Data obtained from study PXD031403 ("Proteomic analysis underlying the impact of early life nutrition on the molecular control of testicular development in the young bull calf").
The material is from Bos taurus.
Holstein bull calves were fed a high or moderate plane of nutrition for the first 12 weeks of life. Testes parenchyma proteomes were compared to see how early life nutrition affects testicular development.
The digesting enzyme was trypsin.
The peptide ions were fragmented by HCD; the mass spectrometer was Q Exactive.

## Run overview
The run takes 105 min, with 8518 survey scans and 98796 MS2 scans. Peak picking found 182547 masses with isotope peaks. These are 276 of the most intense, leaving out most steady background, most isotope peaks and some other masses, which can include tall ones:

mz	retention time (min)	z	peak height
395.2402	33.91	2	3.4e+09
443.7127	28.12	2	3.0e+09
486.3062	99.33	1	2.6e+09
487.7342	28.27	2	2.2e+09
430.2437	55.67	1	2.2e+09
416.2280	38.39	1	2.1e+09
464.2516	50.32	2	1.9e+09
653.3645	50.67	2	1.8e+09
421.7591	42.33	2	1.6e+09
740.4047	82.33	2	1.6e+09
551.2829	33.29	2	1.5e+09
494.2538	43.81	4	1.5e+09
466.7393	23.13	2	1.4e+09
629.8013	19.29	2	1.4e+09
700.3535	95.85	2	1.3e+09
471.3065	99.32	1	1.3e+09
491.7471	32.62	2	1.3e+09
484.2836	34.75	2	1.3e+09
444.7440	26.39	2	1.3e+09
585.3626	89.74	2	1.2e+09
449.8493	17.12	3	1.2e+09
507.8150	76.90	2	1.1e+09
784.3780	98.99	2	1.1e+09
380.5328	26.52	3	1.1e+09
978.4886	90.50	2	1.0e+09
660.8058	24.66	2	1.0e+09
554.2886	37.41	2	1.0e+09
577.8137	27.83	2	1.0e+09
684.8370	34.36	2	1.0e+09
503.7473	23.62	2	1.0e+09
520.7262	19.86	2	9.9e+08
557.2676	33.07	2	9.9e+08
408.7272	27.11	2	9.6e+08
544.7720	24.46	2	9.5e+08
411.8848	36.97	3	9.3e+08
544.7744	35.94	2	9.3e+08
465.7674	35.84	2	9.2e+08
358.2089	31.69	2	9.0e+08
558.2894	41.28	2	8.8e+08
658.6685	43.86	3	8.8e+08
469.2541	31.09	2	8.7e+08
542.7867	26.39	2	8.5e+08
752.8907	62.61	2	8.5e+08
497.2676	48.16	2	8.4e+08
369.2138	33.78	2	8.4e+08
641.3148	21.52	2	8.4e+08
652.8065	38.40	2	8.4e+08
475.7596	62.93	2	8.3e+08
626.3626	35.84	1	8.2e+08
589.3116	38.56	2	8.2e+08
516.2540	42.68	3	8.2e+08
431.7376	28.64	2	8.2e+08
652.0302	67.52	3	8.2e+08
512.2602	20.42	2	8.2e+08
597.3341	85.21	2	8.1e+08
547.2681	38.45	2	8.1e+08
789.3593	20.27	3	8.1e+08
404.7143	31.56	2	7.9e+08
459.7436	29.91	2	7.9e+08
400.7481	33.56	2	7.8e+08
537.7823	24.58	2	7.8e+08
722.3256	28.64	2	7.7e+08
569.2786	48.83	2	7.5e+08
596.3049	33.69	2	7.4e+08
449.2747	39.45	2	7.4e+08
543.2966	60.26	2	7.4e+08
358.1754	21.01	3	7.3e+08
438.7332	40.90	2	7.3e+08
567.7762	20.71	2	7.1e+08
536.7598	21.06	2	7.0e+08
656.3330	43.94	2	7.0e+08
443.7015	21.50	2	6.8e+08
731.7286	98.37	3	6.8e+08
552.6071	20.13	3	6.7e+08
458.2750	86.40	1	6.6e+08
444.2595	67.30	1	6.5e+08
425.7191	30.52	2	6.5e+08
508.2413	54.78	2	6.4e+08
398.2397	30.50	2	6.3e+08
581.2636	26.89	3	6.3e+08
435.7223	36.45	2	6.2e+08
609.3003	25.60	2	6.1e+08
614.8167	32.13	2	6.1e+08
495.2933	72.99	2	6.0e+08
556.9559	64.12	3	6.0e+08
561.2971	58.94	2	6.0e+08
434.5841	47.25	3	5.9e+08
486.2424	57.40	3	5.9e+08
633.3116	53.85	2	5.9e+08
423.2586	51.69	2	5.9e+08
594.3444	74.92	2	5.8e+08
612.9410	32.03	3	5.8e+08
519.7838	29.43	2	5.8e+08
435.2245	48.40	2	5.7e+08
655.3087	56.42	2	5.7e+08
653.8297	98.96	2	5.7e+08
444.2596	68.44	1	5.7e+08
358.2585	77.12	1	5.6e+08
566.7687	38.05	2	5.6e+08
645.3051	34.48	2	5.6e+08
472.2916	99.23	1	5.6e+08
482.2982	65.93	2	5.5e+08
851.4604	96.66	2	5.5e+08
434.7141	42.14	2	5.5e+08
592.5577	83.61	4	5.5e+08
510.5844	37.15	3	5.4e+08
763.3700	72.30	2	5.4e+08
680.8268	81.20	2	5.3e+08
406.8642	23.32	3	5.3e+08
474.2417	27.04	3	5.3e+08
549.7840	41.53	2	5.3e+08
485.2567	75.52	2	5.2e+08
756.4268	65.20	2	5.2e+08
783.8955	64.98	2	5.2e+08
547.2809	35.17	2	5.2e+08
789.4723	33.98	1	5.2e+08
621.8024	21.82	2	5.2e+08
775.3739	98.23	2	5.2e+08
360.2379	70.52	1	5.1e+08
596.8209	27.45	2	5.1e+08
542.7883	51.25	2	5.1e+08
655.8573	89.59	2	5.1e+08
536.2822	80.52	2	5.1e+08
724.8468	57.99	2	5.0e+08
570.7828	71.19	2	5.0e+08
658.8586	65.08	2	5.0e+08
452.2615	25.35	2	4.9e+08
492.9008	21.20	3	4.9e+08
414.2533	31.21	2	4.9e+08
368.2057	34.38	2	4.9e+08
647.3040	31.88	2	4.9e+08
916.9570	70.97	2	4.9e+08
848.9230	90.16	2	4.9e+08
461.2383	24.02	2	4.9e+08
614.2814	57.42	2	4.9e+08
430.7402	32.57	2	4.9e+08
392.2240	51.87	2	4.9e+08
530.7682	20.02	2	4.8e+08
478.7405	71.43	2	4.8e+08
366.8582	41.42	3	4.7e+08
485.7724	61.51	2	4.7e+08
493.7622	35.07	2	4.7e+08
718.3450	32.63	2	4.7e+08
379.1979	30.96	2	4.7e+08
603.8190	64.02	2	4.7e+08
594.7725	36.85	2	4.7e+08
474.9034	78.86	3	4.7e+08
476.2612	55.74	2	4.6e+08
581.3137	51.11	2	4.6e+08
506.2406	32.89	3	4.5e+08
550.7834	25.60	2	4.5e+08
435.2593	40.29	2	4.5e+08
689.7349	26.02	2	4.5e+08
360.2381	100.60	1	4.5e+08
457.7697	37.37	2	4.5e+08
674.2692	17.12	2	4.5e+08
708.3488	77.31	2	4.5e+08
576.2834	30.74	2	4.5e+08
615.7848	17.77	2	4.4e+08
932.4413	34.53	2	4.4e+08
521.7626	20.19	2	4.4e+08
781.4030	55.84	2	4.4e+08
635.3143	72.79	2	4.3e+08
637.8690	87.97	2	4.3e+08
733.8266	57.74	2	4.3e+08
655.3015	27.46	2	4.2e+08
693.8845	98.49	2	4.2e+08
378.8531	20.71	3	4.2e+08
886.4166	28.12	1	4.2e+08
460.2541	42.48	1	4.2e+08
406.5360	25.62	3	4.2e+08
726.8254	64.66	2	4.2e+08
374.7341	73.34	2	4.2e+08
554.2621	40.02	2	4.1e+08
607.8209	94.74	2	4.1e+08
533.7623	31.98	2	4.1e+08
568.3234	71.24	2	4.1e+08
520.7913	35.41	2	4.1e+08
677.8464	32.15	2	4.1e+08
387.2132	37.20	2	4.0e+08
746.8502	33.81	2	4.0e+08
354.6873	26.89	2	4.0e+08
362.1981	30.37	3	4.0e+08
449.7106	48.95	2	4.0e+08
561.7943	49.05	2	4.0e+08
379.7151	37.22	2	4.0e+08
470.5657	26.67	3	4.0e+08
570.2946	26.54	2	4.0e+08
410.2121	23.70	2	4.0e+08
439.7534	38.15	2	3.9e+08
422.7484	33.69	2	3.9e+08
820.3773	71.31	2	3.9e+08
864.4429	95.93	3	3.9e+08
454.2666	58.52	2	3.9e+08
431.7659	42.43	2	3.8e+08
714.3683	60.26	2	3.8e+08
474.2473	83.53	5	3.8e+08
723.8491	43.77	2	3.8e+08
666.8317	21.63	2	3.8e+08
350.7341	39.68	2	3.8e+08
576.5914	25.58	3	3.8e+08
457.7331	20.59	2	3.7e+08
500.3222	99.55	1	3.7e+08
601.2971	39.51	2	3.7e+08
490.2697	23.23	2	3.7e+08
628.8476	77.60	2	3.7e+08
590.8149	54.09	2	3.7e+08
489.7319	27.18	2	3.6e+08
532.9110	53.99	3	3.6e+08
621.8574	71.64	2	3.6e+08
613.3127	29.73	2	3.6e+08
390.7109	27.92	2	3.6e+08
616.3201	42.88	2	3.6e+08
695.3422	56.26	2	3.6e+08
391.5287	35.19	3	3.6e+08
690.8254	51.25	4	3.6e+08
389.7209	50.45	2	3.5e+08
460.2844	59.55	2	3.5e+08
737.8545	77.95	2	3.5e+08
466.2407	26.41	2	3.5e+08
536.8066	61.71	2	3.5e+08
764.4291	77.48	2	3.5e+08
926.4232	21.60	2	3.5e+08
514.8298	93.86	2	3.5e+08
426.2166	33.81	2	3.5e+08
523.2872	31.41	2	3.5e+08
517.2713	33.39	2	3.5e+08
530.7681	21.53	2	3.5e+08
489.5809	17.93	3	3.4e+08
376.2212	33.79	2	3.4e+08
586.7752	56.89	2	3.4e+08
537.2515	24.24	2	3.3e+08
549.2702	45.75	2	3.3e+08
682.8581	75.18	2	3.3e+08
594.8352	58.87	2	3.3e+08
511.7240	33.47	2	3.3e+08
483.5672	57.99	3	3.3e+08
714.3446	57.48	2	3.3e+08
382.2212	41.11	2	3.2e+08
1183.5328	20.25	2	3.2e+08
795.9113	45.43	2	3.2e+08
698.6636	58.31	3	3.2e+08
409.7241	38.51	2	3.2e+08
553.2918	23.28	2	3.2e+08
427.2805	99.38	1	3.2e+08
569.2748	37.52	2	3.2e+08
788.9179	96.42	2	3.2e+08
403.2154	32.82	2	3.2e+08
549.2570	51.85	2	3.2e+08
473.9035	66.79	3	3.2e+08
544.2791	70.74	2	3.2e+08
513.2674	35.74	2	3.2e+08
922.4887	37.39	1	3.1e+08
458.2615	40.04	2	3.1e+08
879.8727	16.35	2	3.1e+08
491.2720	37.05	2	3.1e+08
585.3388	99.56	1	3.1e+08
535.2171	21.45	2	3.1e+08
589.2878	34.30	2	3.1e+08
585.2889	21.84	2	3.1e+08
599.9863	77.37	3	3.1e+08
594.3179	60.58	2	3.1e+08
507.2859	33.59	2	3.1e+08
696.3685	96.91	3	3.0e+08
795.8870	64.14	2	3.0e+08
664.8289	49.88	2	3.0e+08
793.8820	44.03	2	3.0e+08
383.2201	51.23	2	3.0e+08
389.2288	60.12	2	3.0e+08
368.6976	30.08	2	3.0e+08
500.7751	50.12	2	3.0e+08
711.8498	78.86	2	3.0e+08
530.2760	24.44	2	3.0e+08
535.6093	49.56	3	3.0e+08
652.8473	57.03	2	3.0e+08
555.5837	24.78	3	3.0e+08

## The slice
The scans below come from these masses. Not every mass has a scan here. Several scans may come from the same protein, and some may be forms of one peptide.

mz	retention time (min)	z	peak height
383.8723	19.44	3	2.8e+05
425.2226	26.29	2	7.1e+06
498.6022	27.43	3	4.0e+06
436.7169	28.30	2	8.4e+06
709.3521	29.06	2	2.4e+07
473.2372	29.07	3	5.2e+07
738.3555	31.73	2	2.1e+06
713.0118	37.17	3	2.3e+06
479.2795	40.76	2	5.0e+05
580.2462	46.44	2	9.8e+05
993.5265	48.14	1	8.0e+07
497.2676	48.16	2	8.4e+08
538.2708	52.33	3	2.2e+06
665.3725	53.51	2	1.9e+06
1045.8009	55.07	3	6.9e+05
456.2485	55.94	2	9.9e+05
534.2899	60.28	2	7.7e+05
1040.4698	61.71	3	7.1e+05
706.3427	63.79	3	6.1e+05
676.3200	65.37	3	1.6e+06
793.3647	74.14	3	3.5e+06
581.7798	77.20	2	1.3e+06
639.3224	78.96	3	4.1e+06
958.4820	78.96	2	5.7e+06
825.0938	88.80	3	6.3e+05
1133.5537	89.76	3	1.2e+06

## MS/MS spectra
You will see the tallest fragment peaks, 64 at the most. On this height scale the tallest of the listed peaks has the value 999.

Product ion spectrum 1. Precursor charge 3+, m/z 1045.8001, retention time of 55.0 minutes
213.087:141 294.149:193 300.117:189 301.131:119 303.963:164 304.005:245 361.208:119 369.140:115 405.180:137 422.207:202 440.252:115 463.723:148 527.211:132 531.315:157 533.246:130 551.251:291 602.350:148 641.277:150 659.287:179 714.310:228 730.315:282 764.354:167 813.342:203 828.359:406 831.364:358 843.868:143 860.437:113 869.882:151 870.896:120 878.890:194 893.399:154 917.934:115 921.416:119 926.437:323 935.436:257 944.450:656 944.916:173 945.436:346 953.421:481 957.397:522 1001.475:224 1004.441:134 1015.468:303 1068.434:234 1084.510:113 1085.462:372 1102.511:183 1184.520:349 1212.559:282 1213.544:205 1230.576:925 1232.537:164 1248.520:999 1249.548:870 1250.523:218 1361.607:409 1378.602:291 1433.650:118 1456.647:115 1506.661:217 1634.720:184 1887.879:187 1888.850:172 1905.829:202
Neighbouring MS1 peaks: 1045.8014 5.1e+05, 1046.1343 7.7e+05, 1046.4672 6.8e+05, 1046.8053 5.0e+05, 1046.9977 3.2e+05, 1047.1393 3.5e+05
Likeliest peptide: YHGDSVATLGTQPDSSSAIYQENYEQM[Oxidation]K [high, 99%]
Source protein: Methylcrotonoyl-CoA carboxylase beta chain, mitochondrial (MCCC2, E1BPP6)
Explained peaks:
1248.520  y9
1230.576  b12
944.450  b9
957.397  y7
953.421  y16^2
1361.607  y10
828.359  y6
1085.462  y8
831.364  b8
1184.520  y9-CH4SO
926.437  b9-H2O
551.251  y4
730.315  b7
1212.559  b12-H2O
935.436  b19-H2O^2
1068.434  y8-NH3
714.310  y5
1001.475  b10
1213.544  b12-NH3
813.342  b8-H2O
1905.829  y16
422.207  y3
878.890  b18-H2O^2
294.149  y2
300.117  internal PDS
1887.879  b19
1102.511  b11
659.287  b6
944.916  y16-NH3^2
893.399  y7-CH4SO
641.277  b6-H2O
463.723  b9-H2O^2
843.868  b17-NH3^2
213.087  internal PD
405.180  y3-NH3
533.246  y4-H2O
301.131  b2
921.416  y16-CH4SO^2
1084.510  b11-H2O

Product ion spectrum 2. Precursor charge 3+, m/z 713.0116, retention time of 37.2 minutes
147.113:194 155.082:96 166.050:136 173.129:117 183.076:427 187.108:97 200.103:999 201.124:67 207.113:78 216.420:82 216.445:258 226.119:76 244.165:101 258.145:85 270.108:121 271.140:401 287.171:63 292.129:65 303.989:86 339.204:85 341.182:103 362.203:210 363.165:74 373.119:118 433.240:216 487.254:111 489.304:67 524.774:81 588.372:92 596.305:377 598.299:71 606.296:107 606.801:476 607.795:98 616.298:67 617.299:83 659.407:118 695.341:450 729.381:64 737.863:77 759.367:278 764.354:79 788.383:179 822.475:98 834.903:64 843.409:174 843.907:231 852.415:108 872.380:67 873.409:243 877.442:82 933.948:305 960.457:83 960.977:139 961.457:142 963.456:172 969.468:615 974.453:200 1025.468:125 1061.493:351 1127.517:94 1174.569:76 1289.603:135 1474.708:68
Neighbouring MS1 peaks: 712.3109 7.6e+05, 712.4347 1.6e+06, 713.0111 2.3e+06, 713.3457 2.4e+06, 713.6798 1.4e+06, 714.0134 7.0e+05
Likeliest peptide: AQAYQTGKDISTNYYASQK [high, 99%]
Source protein: Endoplasmin (HSP90B1, Q95M18)
Explained peaks:
200.103  b2
969.468  y17^2
183.076  b2-NH3
271.140  b3
596.305  y5
1061.493  y9
933.948  y16^2
759.367  y6
873.409  y7
843.907  y15-H2O^2 iso1
433.240  y4
362.203  y3
974.453  y8
147.113  y1
788.383  y14^2
843.409  y15-H2O^2
963.456  b9
1289.603  y11
173.129  internal IS-CO
852.415  y15^2
258.145  y2-NH3
960.457  y17-H2O^2
737.863  y13^2
1174.569  y10
363.165  internal QAY
1474.708  y13
201.124  internal IS
292.129  internal YQ
287.171  internal TGK

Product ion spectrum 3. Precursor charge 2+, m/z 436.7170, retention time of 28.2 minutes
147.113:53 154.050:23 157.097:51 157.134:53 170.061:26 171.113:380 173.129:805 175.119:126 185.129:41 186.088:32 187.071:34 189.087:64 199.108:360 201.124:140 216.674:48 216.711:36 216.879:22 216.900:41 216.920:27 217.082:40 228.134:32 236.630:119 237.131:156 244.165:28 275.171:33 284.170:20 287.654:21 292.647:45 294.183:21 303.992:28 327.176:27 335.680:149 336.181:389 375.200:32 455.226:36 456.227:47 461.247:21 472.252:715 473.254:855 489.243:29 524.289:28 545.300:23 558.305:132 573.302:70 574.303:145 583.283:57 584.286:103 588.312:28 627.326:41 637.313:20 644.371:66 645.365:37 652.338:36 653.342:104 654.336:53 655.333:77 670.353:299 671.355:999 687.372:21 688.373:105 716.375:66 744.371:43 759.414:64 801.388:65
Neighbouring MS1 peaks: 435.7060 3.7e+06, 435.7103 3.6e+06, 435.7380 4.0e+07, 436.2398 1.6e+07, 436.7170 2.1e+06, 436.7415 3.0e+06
Likeliest peptide: AGGEPWGAK [fairly high, 90%]
Source protein: Cell cycle and apoptosis regulator 2 (CCAR2, A0AAA9T525)
Explained peaks:
201.124  y2-NH3
558.305  y5
801.388  y8
147.113  y1
744.371  y7
275.171  y3
186.088  b3
461.247  y4

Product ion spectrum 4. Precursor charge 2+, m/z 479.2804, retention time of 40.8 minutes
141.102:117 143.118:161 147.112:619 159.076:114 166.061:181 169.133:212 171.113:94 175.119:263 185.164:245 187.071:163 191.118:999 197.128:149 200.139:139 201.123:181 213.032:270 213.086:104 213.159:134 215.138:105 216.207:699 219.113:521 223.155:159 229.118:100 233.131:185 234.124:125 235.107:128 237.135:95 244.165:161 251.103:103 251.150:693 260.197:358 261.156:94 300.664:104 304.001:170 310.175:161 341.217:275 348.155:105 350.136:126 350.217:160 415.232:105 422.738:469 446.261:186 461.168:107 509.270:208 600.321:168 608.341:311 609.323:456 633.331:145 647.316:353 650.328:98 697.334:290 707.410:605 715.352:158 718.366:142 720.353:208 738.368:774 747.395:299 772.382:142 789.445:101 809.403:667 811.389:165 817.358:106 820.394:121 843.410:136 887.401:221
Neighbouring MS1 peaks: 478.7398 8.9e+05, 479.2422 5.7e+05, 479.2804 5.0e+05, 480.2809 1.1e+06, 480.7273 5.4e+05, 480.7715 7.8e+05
Likeliest peptide: LHVVFGGTK [high, 99%]
Source protein: Endoplasmic reticulum transmembrane helix translocase (ATP13A1, F1MYA8)
Explained peaks:
251.150  b2
147.112  y1
707.410  y7
422.738  y8^2
608.341  y6
509.270  y5
350.217  b3
223.155  a2
Probable co-eluting peptide: FAEYGEIK, charge 2, m/z 478.74; its peaks: b2 219.113, y2 260.197, b3 348.155, y4 446.261, y5 609.323, y6 738.368, y7 809.403

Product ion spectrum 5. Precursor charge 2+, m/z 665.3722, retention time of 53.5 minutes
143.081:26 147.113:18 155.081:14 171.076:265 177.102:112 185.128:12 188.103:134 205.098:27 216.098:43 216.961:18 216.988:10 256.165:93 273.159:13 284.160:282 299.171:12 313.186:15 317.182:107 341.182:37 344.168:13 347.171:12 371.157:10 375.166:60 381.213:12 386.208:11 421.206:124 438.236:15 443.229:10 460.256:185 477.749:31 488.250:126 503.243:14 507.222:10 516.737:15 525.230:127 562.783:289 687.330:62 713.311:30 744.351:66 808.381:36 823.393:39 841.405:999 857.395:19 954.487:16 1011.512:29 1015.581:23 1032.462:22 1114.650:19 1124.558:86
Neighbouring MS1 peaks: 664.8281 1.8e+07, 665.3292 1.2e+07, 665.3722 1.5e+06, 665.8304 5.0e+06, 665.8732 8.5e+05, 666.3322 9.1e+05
Likeliest peptide: SQVDAQLLTVQK [fairly high, 90%]
Source protein: E3 ubiquitin protein ligase (RNF40, A0AAA9TGQ3)
Explained peaks:
188.103  a2
216.098  b2
1015.581  y9
1114.650  y10
147.113  y1

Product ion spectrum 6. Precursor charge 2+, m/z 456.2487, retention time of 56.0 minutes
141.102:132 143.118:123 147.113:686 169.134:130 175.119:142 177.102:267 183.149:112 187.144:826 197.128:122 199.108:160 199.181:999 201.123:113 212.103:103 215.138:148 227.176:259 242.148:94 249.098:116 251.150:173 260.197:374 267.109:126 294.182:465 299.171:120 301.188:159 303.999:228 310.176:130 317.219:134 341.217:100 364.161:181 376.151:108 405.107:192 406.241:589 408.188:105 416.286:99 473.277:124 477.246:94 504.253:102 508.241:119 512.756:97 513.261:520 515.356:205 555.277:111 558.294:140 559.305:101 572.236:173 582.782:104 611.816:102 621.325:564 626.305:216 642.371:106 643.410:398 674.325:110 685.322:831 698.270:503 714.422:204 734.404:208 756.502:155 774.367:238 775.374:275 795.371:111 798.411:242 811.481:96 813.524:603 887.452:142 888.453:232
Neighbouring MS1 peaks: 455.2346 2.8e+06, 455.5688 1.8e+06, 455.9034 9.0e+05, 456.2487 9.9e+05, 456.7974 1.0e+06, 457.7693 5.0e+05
Likeliest peptide: LLLDM[Oxidation]YK [high, 99%]
Source protein: E3 ubiquitin protein ligase (RNF40, A0AAA9TGQ3)
Explained peaks:
199.181  a2
685.322  y5
147.113  y1
621.325  y5-CH4SO
227.176  b2
798.411  y6
734.404  y6-CH4SO
572.236  y4
310.176  y2
508.241  y4-CH4SO
376.151  internal LDM[Oxidation]
Probable co-eluting peptide: VGLQVVAVK, charge 2, m/z 456.80; its peaks: y3 317.219, y4 416.286, y5 515.356, y6 643.410, y7 756.502, y8 813.524

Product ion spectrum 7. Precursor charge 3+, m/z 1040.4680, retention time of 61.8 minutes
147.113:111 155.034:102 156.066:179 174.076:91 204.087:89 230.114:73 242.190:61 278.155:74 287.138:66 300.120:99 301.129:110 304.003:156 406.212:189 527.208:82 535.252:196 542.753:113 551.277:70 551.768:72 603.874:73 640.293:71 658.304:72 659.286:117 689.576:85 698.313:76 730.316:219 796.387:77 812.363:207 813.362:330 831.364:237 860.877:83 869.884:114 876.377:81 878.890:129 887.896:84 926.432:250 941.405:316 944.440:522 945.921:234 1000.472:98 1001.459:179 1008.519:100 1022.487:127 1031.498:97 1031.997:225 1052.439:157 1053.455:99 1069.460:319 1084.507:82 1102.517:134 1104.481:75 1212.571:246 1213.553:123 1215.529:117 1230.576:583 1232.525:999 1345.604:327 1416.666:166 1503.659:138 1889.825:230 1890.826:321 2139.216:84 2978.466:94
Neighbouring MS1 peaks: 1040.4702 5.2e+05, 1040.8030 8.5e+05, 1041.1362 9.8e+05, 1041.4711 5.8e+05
Against scan 1, the neutral mass is about 16.00 Da lighter. Shared peaks include scan 1's b2, b6, b7, b8, b9, b10, b11 and b12. Shifted by that mass: scan 1's y2 to 278.155, y3 to 406.212, y4 to 535.252, y5 to 698.313, y6 to 812.363.
Likeliest peptide: YHGDSVATLGTQPDSSSAIYQENYEQMK [high, 99%]
Source protein: Methylcrotonoyl-CoA carboxylase beta chain, mitochondrial (MCCC2, E1BPP6)
Explained peaks:
1232.525  y9
1230.576  b12
944.440  b9
813.362  b8-H2O
1345.604  y10
1890.826  y16 iso1
1069.460  y8
941.405  y7
926.432  b9-H2O
1212.571  b12-H2O
831.364  b8
1889.825  y16
730.316  b7
812.363  y6
535.252  y4
406.212  y3
1001.459  b10
1416.666  y11
1052.439  y8-NH3
1503.659  y12
1102.517  b11
878.890  b18-H2O^2
1213.553  b12-NH3
659.286  b6
542.753  b11-H2O^2
147.113  y1
301.129  b2
300.120  internal PDS
887.896  b18^2
1084.507  b11-H2O
698.313  y5
278.155  y2
230.114  internal TQ
551.768  b11^2

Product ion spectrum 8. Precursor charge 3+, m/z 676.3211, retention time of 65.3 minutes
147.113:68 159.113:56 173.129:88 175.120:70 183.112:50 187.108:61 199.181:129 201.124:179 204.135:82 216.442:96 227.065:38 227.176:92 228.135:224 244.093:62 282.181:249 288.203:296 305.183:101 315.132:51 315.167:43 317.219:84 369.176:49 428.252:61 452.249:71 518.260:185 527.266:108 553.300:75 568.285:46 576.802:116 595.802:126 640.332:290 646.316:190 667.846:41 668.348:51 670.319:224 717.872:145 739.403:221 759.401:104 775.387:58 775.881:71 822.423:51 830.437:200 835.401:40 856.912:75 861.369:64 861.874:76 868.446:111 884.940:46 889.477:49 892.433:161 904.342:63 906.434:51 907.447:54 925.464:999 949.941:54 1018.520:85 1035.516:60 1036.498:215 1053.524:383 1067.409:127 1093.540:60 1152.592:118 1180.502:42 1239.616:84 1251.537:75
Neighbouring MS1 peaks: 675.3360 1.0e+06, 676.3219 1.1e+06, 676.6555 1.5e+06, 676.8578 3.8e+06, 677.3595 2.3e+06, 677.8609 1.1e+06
Likeliest peptide: QDAYDGRDYIALNEDLR [low, 50%]; alternatively QDAYDGRDYLALNEDLR [low, 50%]
Source protein: MHC class I antigen (A0A7S6SNS8)
Explained peaks, assuming the first:
288.203  y2
670.319  p-H2O^3
830.437  y7
646.316  y5
892.433  y15^2
717.872  y12^2
1067.409  b9-NH3
759.401  y6
861.874  b15-NH3^2
856.912  y14^2
1251.537  b11-NH3
775.881  y13^2 iso1
175.120  y1
861.369  b15-H2O^2
904.342  b8-NH3
244.093  b2
775.387  y13^2
949.941  y16^2
315.132  b3
1180.502  b10-NH3
227.065  b2-NH3
Probable co-eluting peptide: LSVQGEVSTFTGK, charge 2, m/z 676.86; its peaks: y1 147.113, b2 201.124, y2 204.135, y3 305.183, b4 428.252, y4 452.249, y5 553.300, y6 640.332, y7 739.403, y8 868.446, y9 925.464, y10 1053.524, y11 1152.592, y12 1239.616

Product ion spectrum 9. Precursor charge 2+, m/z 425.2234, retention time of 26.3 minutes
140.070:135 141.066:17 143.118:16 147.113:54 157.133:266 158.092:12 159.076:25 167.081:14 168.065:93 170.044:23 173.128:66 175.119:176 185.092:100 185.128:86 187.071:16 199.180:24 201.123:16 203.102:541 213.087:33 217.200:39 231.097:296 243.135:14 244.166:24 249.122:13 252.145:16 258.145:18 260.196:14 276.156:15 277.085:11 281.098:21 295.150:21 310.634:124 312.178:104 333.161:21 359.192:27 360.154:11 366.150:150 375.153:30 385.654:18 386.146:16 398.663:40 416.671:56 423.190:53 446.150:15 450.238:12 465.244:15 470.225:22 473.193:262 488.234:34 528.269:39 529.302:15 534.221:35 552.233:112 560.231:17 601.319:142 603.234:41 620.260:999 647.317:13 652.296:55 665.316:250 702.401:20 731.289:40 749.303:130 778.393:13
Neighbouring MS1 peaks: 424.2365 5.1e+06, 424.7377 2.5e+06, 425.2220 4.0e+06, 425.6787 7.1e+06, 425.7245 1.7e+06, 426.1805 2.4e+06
Likeliest peptide: ALIEM[Oxidation]EK [high, 99%]
Source protein: Non-POU domain-containing octamer-binding protein (NONO, Q2KJ42)
Explained peaks:
157.133  a2
665.316  y5
601.319  y5-CH4SO
552.233  y4
185.128  b2
147.113  y1
423.190  y3
534.221  y4-H2O
488.234  y4-CH4SO
359.192  y3-CH4SO
333.161  y5^2
258.145  y2-H2O
276.156  y2
778.393  y6

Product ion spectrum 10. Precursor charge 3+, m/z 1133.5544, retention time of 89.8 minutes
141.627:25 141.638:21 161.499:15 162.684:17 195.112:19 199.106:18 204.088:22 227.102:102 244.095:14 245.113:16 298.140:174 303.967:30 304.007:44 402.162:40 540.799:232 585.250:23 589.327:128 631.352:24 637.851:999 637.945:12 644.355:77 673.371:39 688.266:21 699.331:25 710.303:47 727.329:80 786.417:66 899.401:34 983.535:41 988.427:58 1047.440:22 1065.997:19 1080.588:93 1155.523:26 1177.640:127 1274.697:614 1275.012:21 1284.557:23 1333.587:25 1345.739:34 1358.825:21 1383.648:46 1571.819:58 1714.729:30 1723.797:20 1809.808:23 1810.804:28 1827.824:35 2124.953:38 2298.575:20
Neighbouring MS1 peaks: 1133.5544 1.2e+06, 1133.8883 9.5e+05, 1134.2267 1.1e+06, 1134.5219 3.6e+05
Likeliest peptide: SAENPEVTAQQEVDTDLPEAPPPPLEPAVMAR [fairly high, 90%]
Source protein: Cell cycle and apoptosis regulator 2 (CCAR2, A0AAA9T525)
Explained peaks:
637.851  y12^2
1274.697  y12
540.799  y10^2
298.140  internal PEA
589.327  y11^2
1177.640  y11
227.102  internal PE
1080.588  y10
727.329  b7
644.355  y6
786.417  y15^2
1571.819  y15
710.303  b7-NH3
1383.648  b13
983.535  y9
402.162  b4
673.371  y13^2
2124.953  b20
1827.824  b17
899.401  b9
1345.739  y13
1714.729  b16
1810.804  b17-NH3
1155.523  b11
699.331  a7
1809.808  b17-H2O
1284.557  b12
195.112  internal PP
199.106  internal PE-CO
244.095  internal EN

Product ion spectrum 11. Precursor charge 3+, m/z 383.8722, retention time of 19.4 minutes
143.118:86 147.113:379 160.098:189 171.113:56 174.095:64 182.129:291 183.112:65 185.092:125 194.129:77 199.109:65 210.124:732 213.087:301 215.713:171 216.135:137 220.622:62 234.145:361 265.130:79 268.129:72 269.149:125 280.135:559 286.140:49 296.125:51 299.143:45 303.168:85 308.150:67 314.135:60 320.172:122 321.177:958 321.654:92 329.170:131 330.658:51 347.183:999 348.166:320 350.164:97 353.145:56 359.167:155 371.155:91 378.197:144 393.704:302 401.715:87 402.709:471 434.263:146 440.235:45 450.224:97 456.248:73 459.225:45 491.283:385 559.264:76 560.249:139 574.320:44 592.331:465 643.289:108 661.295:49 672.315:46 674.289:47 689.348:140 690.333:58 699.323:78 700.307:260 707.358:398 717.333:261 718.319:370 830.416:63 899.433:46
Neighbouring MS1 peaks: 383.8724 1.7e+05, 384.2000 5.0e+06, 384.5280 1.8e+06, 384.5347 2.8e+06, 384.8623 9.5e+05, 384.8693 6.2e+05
Likeliest peptide: none found

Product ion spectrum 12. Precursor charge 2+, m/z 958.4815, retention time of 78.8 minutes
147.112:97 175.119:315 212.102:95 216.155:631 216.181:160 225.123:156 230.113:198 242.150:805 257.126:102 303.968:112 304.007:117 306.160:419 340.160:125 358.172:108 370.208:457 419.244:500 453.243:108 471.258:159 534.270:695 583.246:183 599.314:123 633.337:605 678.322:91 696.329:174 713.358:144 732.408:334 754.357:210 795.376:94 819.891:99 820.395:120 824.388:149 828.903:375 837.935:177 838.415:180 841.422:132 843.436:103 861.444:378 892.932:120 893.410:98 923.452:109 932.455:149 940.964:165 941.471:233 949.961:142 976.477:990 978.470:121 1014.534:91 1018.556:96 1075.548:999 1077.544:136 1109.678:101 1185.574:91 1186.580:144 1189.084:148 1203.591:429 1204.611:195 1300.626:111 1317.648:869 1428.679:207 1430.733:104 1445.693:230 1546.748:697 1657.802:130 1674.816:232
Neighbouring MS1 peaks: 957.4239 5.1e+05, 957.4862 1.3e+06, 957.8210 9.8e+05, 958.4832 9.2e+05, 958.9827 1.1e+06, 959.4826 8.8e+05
Likeliest peptide: LQQTQNQVDEVVDIMR [high, 99%]
Source protein: Vesicle-associated membrane protein 3 (VAMP3, Q2KJD2)
Explained peaks:
1075.548  y9
976.477  y8
1317.648  y11
242.150  b2
1546.748  y13
534.270  y4
633.337  y5
419.244  y3
370.208  b3
1203.591  y10
306.160  y2
861.444  y7
828.903  y14-H2O^2
732.408  y6
175.119  y1
1674.816  y14
1445.693  y12
1428.679  y12-NH3
230.113  internal QT
696.329  b6-NH3
471.258  b4
225.123  b2-NH3
824.388  b7-NH3
713.358  b6
1186.580  y10-NH3
949.961  p-NH3^2
841.422  b7
1657.802  y14-NH3
340.160  internal QQT-H2O
599.314  b5
892.932  y15-H2O^2
1300.626  y11-NH3
923.452  b8-NH3
453.243  b4-H2O
358.172  internal QQT
843.436  y7-H2O
257.126  internal QQ
212.102  internal QT-H2O

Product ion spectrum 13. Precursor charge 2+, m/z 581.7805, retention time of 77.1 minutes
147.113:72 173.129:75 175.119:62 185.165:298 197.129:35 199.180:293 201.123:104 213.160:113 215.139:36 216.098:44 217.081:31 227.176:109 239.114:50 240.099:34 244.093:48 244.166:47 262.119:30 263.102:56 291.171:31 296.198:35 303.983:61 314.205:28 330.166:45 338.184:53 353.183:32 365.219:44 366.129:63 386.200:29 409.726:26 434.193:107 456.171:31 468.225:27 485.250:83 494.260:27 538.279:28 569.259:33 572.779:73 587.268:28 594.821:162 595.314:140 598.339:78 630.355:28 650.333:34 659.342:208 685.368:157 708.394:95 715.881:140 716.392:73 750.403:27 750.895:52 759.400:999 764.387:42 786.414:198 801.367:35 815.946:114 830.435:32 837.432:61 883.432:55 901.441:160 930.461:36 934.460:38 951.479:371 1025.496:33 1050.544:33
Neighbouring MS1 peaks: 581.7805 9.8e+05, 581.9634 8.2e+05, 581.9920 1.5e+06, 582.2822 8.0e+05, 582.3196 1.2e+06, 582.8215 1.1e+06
Likeliest peptide: GGFDTSLFYR [high, 99%]
Source protein: X-ray repair cross-complementing protein 6 (XRCC6, F1MMD5)
Explained peaks:
786.414  y6
901.441  y7
685.368  y5
485.250  y3
598.339  y4
572.779  p-H2O^2
175.119  y1
883.432  y7-H2O
338.184  y2
262.119  b3
468.225  y3-NH3

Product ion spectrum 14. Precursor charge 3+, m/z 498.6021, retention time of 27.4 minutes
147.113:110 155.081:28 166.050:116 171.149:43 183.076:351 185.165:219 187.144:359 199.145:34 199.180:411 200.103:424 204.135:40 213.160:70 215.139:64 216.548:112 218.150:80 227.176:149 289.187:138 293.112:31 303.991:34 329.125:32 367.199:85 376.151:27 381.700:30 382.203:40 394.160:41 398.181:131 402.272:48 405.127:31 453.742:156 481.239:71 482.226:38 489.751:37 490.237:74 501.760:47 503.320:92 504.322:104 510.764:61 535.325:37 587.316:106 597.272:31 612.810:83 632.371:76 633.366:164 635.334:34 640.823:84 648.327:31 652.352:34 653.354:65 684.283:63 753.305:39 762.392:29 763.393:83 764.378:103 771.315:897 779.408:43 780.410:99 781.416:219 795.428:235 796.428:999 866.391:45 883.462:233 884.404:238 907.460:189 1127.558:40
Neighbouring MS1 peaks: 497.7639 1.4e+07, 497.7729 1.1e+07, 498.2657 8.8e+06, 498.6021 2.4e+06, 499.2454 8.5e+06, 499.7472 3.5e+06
Likeliest peptide: VVAPPEPEKEEAAK [fairly high, 90%]
Source protein: Cell cycle and apoptosis regulator 2 (CCAR2, A0AAA9T525)
Explained peaks:
289.187  y3
147.113  y1
612.810  y11^2
218.150  y2
171.149  a2
1127.558  y10
199.145  b2
648.327  y12^2

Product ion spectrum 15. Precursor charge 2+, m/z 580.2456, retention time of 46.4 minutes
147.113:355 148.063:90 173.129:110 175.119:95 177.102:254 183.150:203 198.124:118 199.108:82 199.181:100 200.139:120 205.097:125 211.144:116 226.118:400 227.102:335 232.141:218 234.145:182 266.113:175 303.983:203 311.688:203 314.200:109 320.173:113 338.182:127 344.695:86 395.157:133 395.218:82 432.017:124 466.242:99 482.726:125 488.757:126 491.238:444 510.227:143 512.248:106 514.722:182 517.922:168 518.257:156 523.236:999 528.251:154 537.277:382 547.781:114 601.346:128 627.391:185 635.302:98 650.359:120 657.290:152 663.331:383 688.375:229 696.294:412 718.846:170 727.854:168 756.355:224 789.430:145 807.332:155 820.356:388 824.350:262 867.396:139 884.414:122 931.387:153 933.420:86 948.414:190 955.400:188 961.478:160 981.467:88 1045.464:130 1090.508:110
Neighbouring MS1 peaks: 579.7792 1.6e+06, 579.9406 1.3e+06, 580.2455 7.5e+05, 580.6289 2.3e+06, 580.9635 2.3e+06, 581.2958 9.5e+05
Likeliest peptide: GFMQDAYDGR [high, 99%]
Source protein: MHC class I antigen (A0A7S6SNS8)
Explained peaks:
696.294  y6
824.350  y7
177.102  a2
232.141  y2
955.400  y8
807.332  y7-NH3
510.227  y4
205.097  b2
175.119  y1

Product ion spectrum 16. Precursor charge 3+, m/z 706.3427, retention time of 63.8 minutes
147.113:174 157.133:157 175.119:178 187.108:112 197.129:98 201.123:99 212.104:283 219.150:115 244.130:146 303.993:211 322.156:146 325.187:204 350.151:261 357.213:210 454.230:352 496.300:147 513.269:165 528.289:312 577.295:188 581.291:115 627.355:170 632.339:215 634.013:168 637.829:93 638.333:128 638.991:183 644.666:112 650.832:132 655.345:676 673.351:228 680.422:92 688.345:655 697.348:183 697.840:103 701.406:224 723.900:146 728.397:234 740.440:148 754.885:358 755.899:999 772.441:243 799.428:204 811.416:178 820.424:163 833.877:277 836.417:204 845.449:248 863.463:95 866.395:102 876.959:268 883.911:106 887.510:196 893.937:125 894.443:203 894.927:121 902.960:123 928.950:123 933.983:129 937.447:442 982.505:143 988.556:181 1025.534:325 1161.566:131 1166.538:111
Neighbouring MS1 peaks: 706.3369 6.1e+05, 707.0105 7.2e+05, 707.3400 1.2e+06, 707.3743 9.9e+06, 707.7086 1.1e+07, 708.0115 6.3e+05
Likeliest peptide: SGVSDYYALDDNHALHLAR [high, 99%]
Source protein: Methylcrotonoyl-CoA carboxylase beta chain, mitochondrial (MCCC2, E1BPP6)
Explained peaks:
937.447  y16^2
754.885  y13^2
673.351  y12^2
836.417  y14^2
894.443  y15^2 iso1
175.119  y1
496.300  y4
244.130  b3
1161.566  y10
638.333  y11^2 iso1
893.937  y15^2
581.291  y10^2
637.829  y11^2
680.422  y6

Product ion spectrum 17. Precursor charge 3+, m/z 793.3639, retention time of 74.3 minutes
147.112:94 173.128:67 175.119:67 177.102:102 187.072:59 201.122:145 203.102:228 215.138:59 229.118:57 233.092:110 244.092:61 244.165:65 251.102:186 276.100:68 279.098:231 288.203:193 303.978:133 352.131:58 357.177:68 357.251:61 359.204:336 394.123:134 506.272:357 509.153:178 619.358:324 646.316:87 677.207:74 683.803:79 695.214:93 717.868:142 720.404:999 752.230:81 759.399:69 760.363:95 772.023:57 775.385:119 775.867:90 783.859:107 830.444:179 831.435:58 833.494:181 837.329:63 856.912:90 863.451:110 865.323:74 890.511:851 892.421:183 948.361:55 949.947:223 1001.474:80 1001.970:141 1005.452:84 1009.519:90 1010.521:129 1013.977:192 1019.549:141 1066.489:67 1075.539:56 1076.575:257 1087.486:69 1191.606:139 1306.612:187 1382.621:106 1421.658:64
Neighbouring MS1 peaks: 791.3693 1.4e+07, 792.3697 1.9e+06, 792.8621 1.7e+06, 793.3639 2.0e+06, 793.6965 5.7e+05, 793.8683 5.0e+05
Likeliest peptide: GFM[Oxidation]QDAYDGRDYLALNEDLR [low, 50%]; alternatively GFM[Oxidation]QDAYDGRDYIALNEDLR [low, 50%]
Source protein: MHC class I antigen (A0A7S6SNS8)
Explained peaks, assuming the first:
949.947  y16^2
288.203  y2
1013.977  y17^2
892.421  y15^2
830.444  y7
717.868  y12^2
775.385  y13^2
177.102  a2
856.912  y14^2
646.316  y5
1005.452  y17-NH3^2
1087.486  y18^2
759.399  y6
175.119  y1
352.131  b3
772.023  p-CH4SO^3

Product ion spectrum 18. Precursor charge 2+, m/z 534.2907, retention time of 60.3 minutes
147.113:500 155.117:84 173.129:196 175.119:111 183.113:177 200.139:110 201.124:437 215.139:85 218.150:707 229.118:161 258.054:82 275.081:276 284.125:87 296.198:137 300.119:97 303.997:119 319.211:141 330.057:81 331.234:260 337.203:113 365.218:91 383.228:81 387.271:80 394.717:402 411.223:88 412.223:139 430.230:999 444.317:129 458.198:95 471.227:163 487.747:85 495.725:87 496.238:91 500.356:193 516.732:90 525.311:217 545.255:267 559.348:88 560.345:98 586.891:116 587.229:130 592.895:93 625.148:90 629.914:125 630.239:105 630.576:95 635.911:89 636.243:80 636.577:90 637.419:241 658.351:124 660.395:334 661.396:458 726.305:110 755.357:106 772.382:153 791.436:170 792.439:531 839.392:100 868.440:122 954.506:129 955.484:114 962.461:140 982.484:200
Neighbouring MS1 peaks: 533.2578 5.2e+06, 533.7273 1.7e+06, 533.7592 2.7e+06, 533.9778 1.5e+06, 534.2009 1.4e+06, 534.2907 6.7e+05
Likeliest peptide: LS[Dehydrated]LNIDPDAK [fairly high, 85%]
Source protein: Endoplasmin (HSP90B1, Q95M18)
Explained peaks:
430.230  y4
218.150  y2
147.113  y1
201.124  y2-NH3
545.255  y5
183.113  b2
772.382  y7
412.223  y4-H2O
296.198  b3
954.506  y9
658.351  y6
868.440  y8-NH3
200.139  y2-H2O
755.357  y7-NH3
284.125  internal PDA
155.117  a2

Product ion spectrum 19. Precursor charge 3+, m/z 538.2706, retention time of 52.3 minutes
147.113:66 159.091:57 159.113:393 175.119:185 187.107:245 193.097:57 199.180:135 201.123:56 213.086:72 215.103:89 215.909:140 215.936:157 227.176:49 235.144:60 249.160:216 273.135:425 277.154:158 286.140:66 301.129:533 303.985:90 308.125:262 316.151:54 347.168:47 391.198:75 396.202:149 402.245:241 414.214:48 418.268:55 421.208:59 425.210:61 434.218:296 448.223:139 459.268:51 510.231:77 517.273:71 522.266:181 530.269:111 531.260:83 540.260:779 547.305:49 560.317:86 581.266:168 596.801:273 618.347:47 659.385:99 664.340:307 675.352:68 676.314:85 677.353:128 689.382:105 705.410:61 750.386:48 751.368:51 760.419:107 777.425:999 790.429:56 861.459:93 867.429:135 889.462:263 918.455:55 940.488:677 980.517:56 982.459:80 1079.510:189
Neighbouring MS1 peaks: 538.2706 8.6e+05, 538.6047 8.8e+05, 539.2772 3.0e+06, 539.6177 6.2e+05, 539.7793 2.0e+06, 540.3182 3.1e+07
Likeliest peptide: SGYLLPDTK[Carbamidomethyl]AYGDR [medium, 75%]
Source protein: Endoplasmin (HSP90B1, Q95M18), if the peptide is right
Explained peaks:
540.260  y9^2
434.218  y7^2
596.801  y10^2
308.125  b3
1079.510  y9
175.119  y1
581.266  y5
867.429  y7
531.260  y9-H2O^2
982.459  y8
510.231  y4
425.210  y7-H2O^2
421.208  b4
347.168  y3

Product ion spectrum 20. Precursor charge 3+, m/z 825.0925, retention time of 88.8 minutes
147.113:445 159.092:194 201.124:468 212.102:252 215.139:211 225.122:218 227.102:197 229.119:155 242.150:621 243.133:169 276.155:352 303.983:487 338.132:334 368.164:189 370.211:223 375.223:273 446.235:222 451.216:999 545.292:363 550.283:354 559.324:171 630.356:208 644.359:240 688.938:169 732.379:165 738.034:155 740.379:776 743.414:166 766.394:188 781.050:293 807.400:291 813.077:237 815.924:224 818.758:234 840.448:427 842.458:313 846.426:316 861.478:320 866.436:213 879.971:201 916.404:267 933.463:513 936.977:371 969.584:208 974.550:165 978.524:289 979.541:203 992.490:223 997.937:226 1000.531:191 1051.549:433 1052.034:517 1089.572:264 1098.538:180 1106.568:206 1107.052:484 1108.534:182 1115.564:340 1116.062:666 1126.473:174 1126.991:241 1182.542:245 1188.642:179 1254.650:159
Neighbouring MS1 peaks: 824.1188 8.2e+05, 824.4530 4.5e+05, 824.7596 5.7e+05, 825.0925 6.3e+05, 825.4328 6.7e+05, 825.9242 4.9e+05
Likeliest peptide: LQQTQNQVDEVVDIMRVNVDK at M+2 [high, 99%]
Source protein: Vesicle-associated membrane protein 3 (VAMP3, Q2KJD2)
Explained peaks:
1116.062  y19^2 iso1
242.150  b2
1107.052  y19-NH3^2
147.113  y1
1051.549  y18^2
936.977  y16^2
545.292  y9^2
1115.564  y19^2
1089.572  y9
644.359  y11^2
818.758  p-NH3^3
815.924  y14^2
370.211  b3
992.490  y17-NH3^2
225.122  b2-NH3
1106.568  y19-H2O^2
879.971  y15^2
766.394  y13^2
1188.642  y10
974.550  y8

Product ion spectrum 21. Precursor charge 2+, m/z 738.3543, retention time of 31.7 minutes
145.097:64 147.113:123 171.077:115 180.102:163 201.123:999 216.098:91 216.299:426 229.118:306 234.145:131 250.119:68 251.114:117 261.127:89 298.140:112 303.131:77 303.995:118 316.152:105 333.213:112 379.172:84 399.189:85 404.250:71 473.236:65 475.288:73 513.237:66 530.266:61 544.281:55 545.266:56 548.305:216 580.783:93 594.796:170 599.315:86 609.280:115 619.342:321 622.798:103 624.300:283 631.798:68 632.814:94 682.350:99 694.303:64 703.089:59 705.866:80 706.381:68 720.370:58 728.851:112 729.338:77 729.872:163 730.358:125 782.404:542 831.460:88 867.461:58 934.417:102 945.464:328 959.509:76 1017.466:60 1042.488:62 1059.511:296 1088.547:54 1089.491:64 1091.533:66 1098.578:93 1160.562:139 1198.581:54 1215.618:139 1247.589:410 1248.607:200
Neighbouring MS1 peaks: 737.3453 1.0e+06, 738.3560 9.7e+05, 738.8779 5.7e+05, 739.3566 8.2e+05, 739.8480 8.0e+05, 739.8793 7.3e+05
Likeliest peptide: DISTNYYASQK[Carboxymethyl]K [medium, 75%]
Source protein: Endoplasmin (HSP90B1, Q95M18), if the peptide is right
Explained peaks:
201.123  a2
782.404  y6
1247.589  y10
945.464  y7
619.342  y5
229.118  b2
1059.511  y8
624.300  y10^2
548.305  y4
1160.562  y9
147.113  y1
333.213  y2
298.140  b3-H2O
316.152  b3
580.783  y9^2
216.098  internal TN
399.189  b4-H2O
303.131  internal STN
473.236  y7^2
694.303  b6
1042.488  y8-NH3

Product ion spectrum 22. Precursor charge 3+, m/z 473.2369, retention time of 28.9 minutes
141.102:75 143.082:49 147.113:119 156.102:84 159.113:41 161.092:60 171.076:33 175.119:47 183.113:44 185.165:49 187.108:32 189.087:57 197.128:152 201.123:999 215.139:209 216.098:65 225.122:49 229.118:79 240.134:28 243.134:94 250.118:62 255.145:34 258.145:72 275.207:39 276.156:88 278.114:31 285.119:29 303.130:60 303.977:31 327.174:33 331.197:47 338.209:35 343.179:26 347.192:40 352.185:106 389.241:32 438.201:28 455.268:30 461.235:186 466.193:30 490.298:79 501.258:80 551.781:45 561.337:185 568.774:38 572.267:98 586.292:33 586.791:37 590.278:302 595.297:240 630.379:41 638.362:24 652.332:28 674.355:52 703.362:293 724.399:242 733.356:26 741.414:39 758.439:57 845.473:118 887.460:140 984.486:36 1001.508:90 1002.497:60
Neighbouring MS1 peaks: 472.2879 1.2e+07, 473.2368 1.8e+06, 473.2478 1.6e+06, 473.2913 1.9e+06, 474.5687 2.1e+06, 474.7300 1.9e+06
Likeliest peptide: DISTNYYASQKK [high, 99%]
Source protein: Endoplasmin (HSP90B1, Q95M18)
Explained peaks:
201.123  a2
724.399  y6
595.297  y10^2
561.337  y5
887.460  y7
147.113  y1
1001.508  y8
501.258  y8^2
229.118  b2
490.298  y4
216.098  internal TN
250.118  internal NY-CO
161.092  internal ST-CO
303.130  internal STN
189.087  internal ST
551.781  y9^2
275.207  y2
586.791  y10-H2O^2 iso1
984.486  y8-NH3
171.076  internal ST-H2O
586.292  y10-H2O^2
278.114  internal NY
466.193  internal STNY
285.119  internal STN-H2O

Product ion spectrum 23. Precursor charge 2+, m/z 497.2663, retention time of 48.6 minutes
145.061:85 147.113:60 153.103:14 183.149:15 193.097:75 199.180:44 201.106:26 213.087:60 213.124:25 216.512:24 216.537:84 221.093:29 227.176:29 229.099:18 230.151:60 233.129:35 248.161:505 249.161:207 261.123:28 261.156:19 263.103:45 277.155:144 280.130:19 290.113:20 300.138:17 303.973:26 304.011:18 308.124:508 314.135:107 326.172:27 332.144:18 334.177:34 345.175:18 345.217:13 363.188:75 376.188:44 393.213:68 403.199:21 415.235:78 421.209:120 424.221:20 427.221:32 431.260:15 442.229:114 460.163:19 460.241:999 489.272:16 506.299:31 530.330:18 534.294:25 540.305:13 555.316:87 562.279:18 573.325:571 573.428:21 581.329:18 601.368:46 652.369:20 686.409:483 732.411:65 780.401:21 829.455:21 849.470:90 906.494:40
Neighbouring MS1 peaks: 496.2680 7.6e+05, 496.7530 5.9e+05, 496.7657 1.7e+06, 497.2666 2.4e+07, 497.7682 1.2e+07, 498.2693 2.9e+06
Likeliest peptide: SGYLLPDTK [high, 99%]
Source protein: Endoplasmin (HSP90B1, Q95M18)
Explained peaks:
460.241  y4
573.325  y5
308.124  b3
248.161  y2
686.409  y6
249.161  internal YL-CO
277.155  internal YL
421.209  b4
442.229  y4-H2O
314.135  internal PDT
849.470  y7
555.316  y5-H2O
145.061  b2
363.188  y3
193.097  internal GY-CO
393.213  a4
230.151  y2-H2O
213.087  internal PD
147.113  y1
199.180  internal LL-CO
906.494  y8
334.177  internal GYL
427.221  internal LPDT
506.299  a5
227.176  internal LL
221.093  internal GY
326.172  internal LPD
534.294  b5
403.199  b4-H2O
290.113  b3-H2O
280.130  a3
345.175  y3-H2O

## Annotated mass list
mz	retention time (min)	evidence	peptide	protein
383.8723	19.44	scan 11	unassigned	-
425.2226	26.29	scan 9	ALIEM[Oxidation]EK	NONO
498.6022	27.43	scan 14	VVAPPEPEKEEAAK	CCAR2
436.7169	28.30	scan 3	AGGEPWGAK	CCAR2
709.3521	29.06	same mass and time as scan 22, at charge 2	DISTNYYASQKK	HSP90B1
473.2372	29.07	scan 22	DISTNYYASQKK	HSP90B1
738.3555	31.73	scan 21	DISTNYYASQK[Carboxymethyl]K (uncertain)	HSP90B1, if the peptide is right
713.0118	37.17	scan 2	AQAYQTGKDISTNYYASQK	HSP90B1
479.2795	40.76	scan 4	LHVVFGGTK	ATP13A1
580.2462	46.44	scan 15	GFMQDAYDGR	MHC class I antigen (A0A7S6SNS8)
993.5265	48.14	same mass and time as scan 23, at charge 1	SGYLLPDTK	HSP90B1
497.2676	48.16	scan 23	SGYLLPDTK	HSP90B1
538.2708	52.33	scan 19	SGYLLPDTK[Carbamidomethyl]AYGDR (uncertain)	HSP90B1, if the peptide is right
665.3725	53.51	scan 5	SQVDAQLLTVQK	RNF40
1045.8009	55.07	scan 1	YHGDSVATLGTQPDSSSAIYQENYEQM[Oxidation]K	MCCC2
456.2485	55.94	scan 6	LLLDM[Oxidation]YK	RNF40
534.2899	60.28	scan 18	LS[Dehydrated]LNIDPDAK	HSP90B1
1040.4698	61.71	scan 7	YHGDSVATLGTQPDSSSAIYQENYEQMK	MCCC2
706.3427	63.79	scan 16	SGVSDYYALDDNHALHLAR	MCCC2
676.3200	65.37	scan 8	QDAYDGRDYIALNEDLR (I or L uncertain)	MHC class I antigen (A0A7S6SNS8)
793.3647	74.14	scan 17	GFM[Oxidation]QDAYDGRDYLALNEDLR (I or L uncertain)	MHC class I antigen (A0A7S6SNS8)
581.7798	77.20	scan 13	GGFDTSLFYR	XRCC6
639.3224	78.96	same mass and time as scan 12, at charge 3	LQQTQNQVDEVVDIMR	VAMP3
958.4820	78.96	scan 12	LQQTQNQVDEVVDIMR	VAMP3
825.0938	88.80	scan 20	LQQTQNQVDEVVDIMRVNVDK at M+2	VAMP3
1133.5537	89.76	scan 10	SAENPEVTAQQEVDTDLPEAPPPPLEPAVMAR	CCAR2

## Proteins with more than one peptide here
- Scans 1, 7 and 16: 2 peptides of Methylcrotonoyl-CoA carboxylase beta chain, mitochondrial (MCCC2, E1BPP6). These scans cover residues 23-50 and 280-298 of its 573 residues.
- Scans 2, 18, 22 and 23: 4 peptides of Endoplasmin (HSP90B1, Q95M18). These scans cover residues 664-683, 725-733 and 745-754 of its 804 residues. Scans 19 and 21 may belong here too.
- Scans 3, 10 and 14: 3 peptides of Cell cycle and apoptosis regulator 2 (CCAR2, A0AAA9T525). These scans cover residues 207-215, 480-511 and 566-579 of its 946 residues.
- Scans 5 and 6: 2 peptides of E3 ubiquitin protein ligase (RNF40, A0AAA9TGQ3). These scans cover residues 671-677 and 819-830 of its 1001 residues.
- Scans 8, 15 and 17: 3 peptides of MHC class I antigen (A0A7S6SNS8). These scans cover residues 133-152 of its 357 residues.
- Scans 12 and 20: 2 peptides of Vesicle-associated membrane protein 3 (VAMP3, Q2KJD2). These scans cover residues 19-39 of its 104 residues.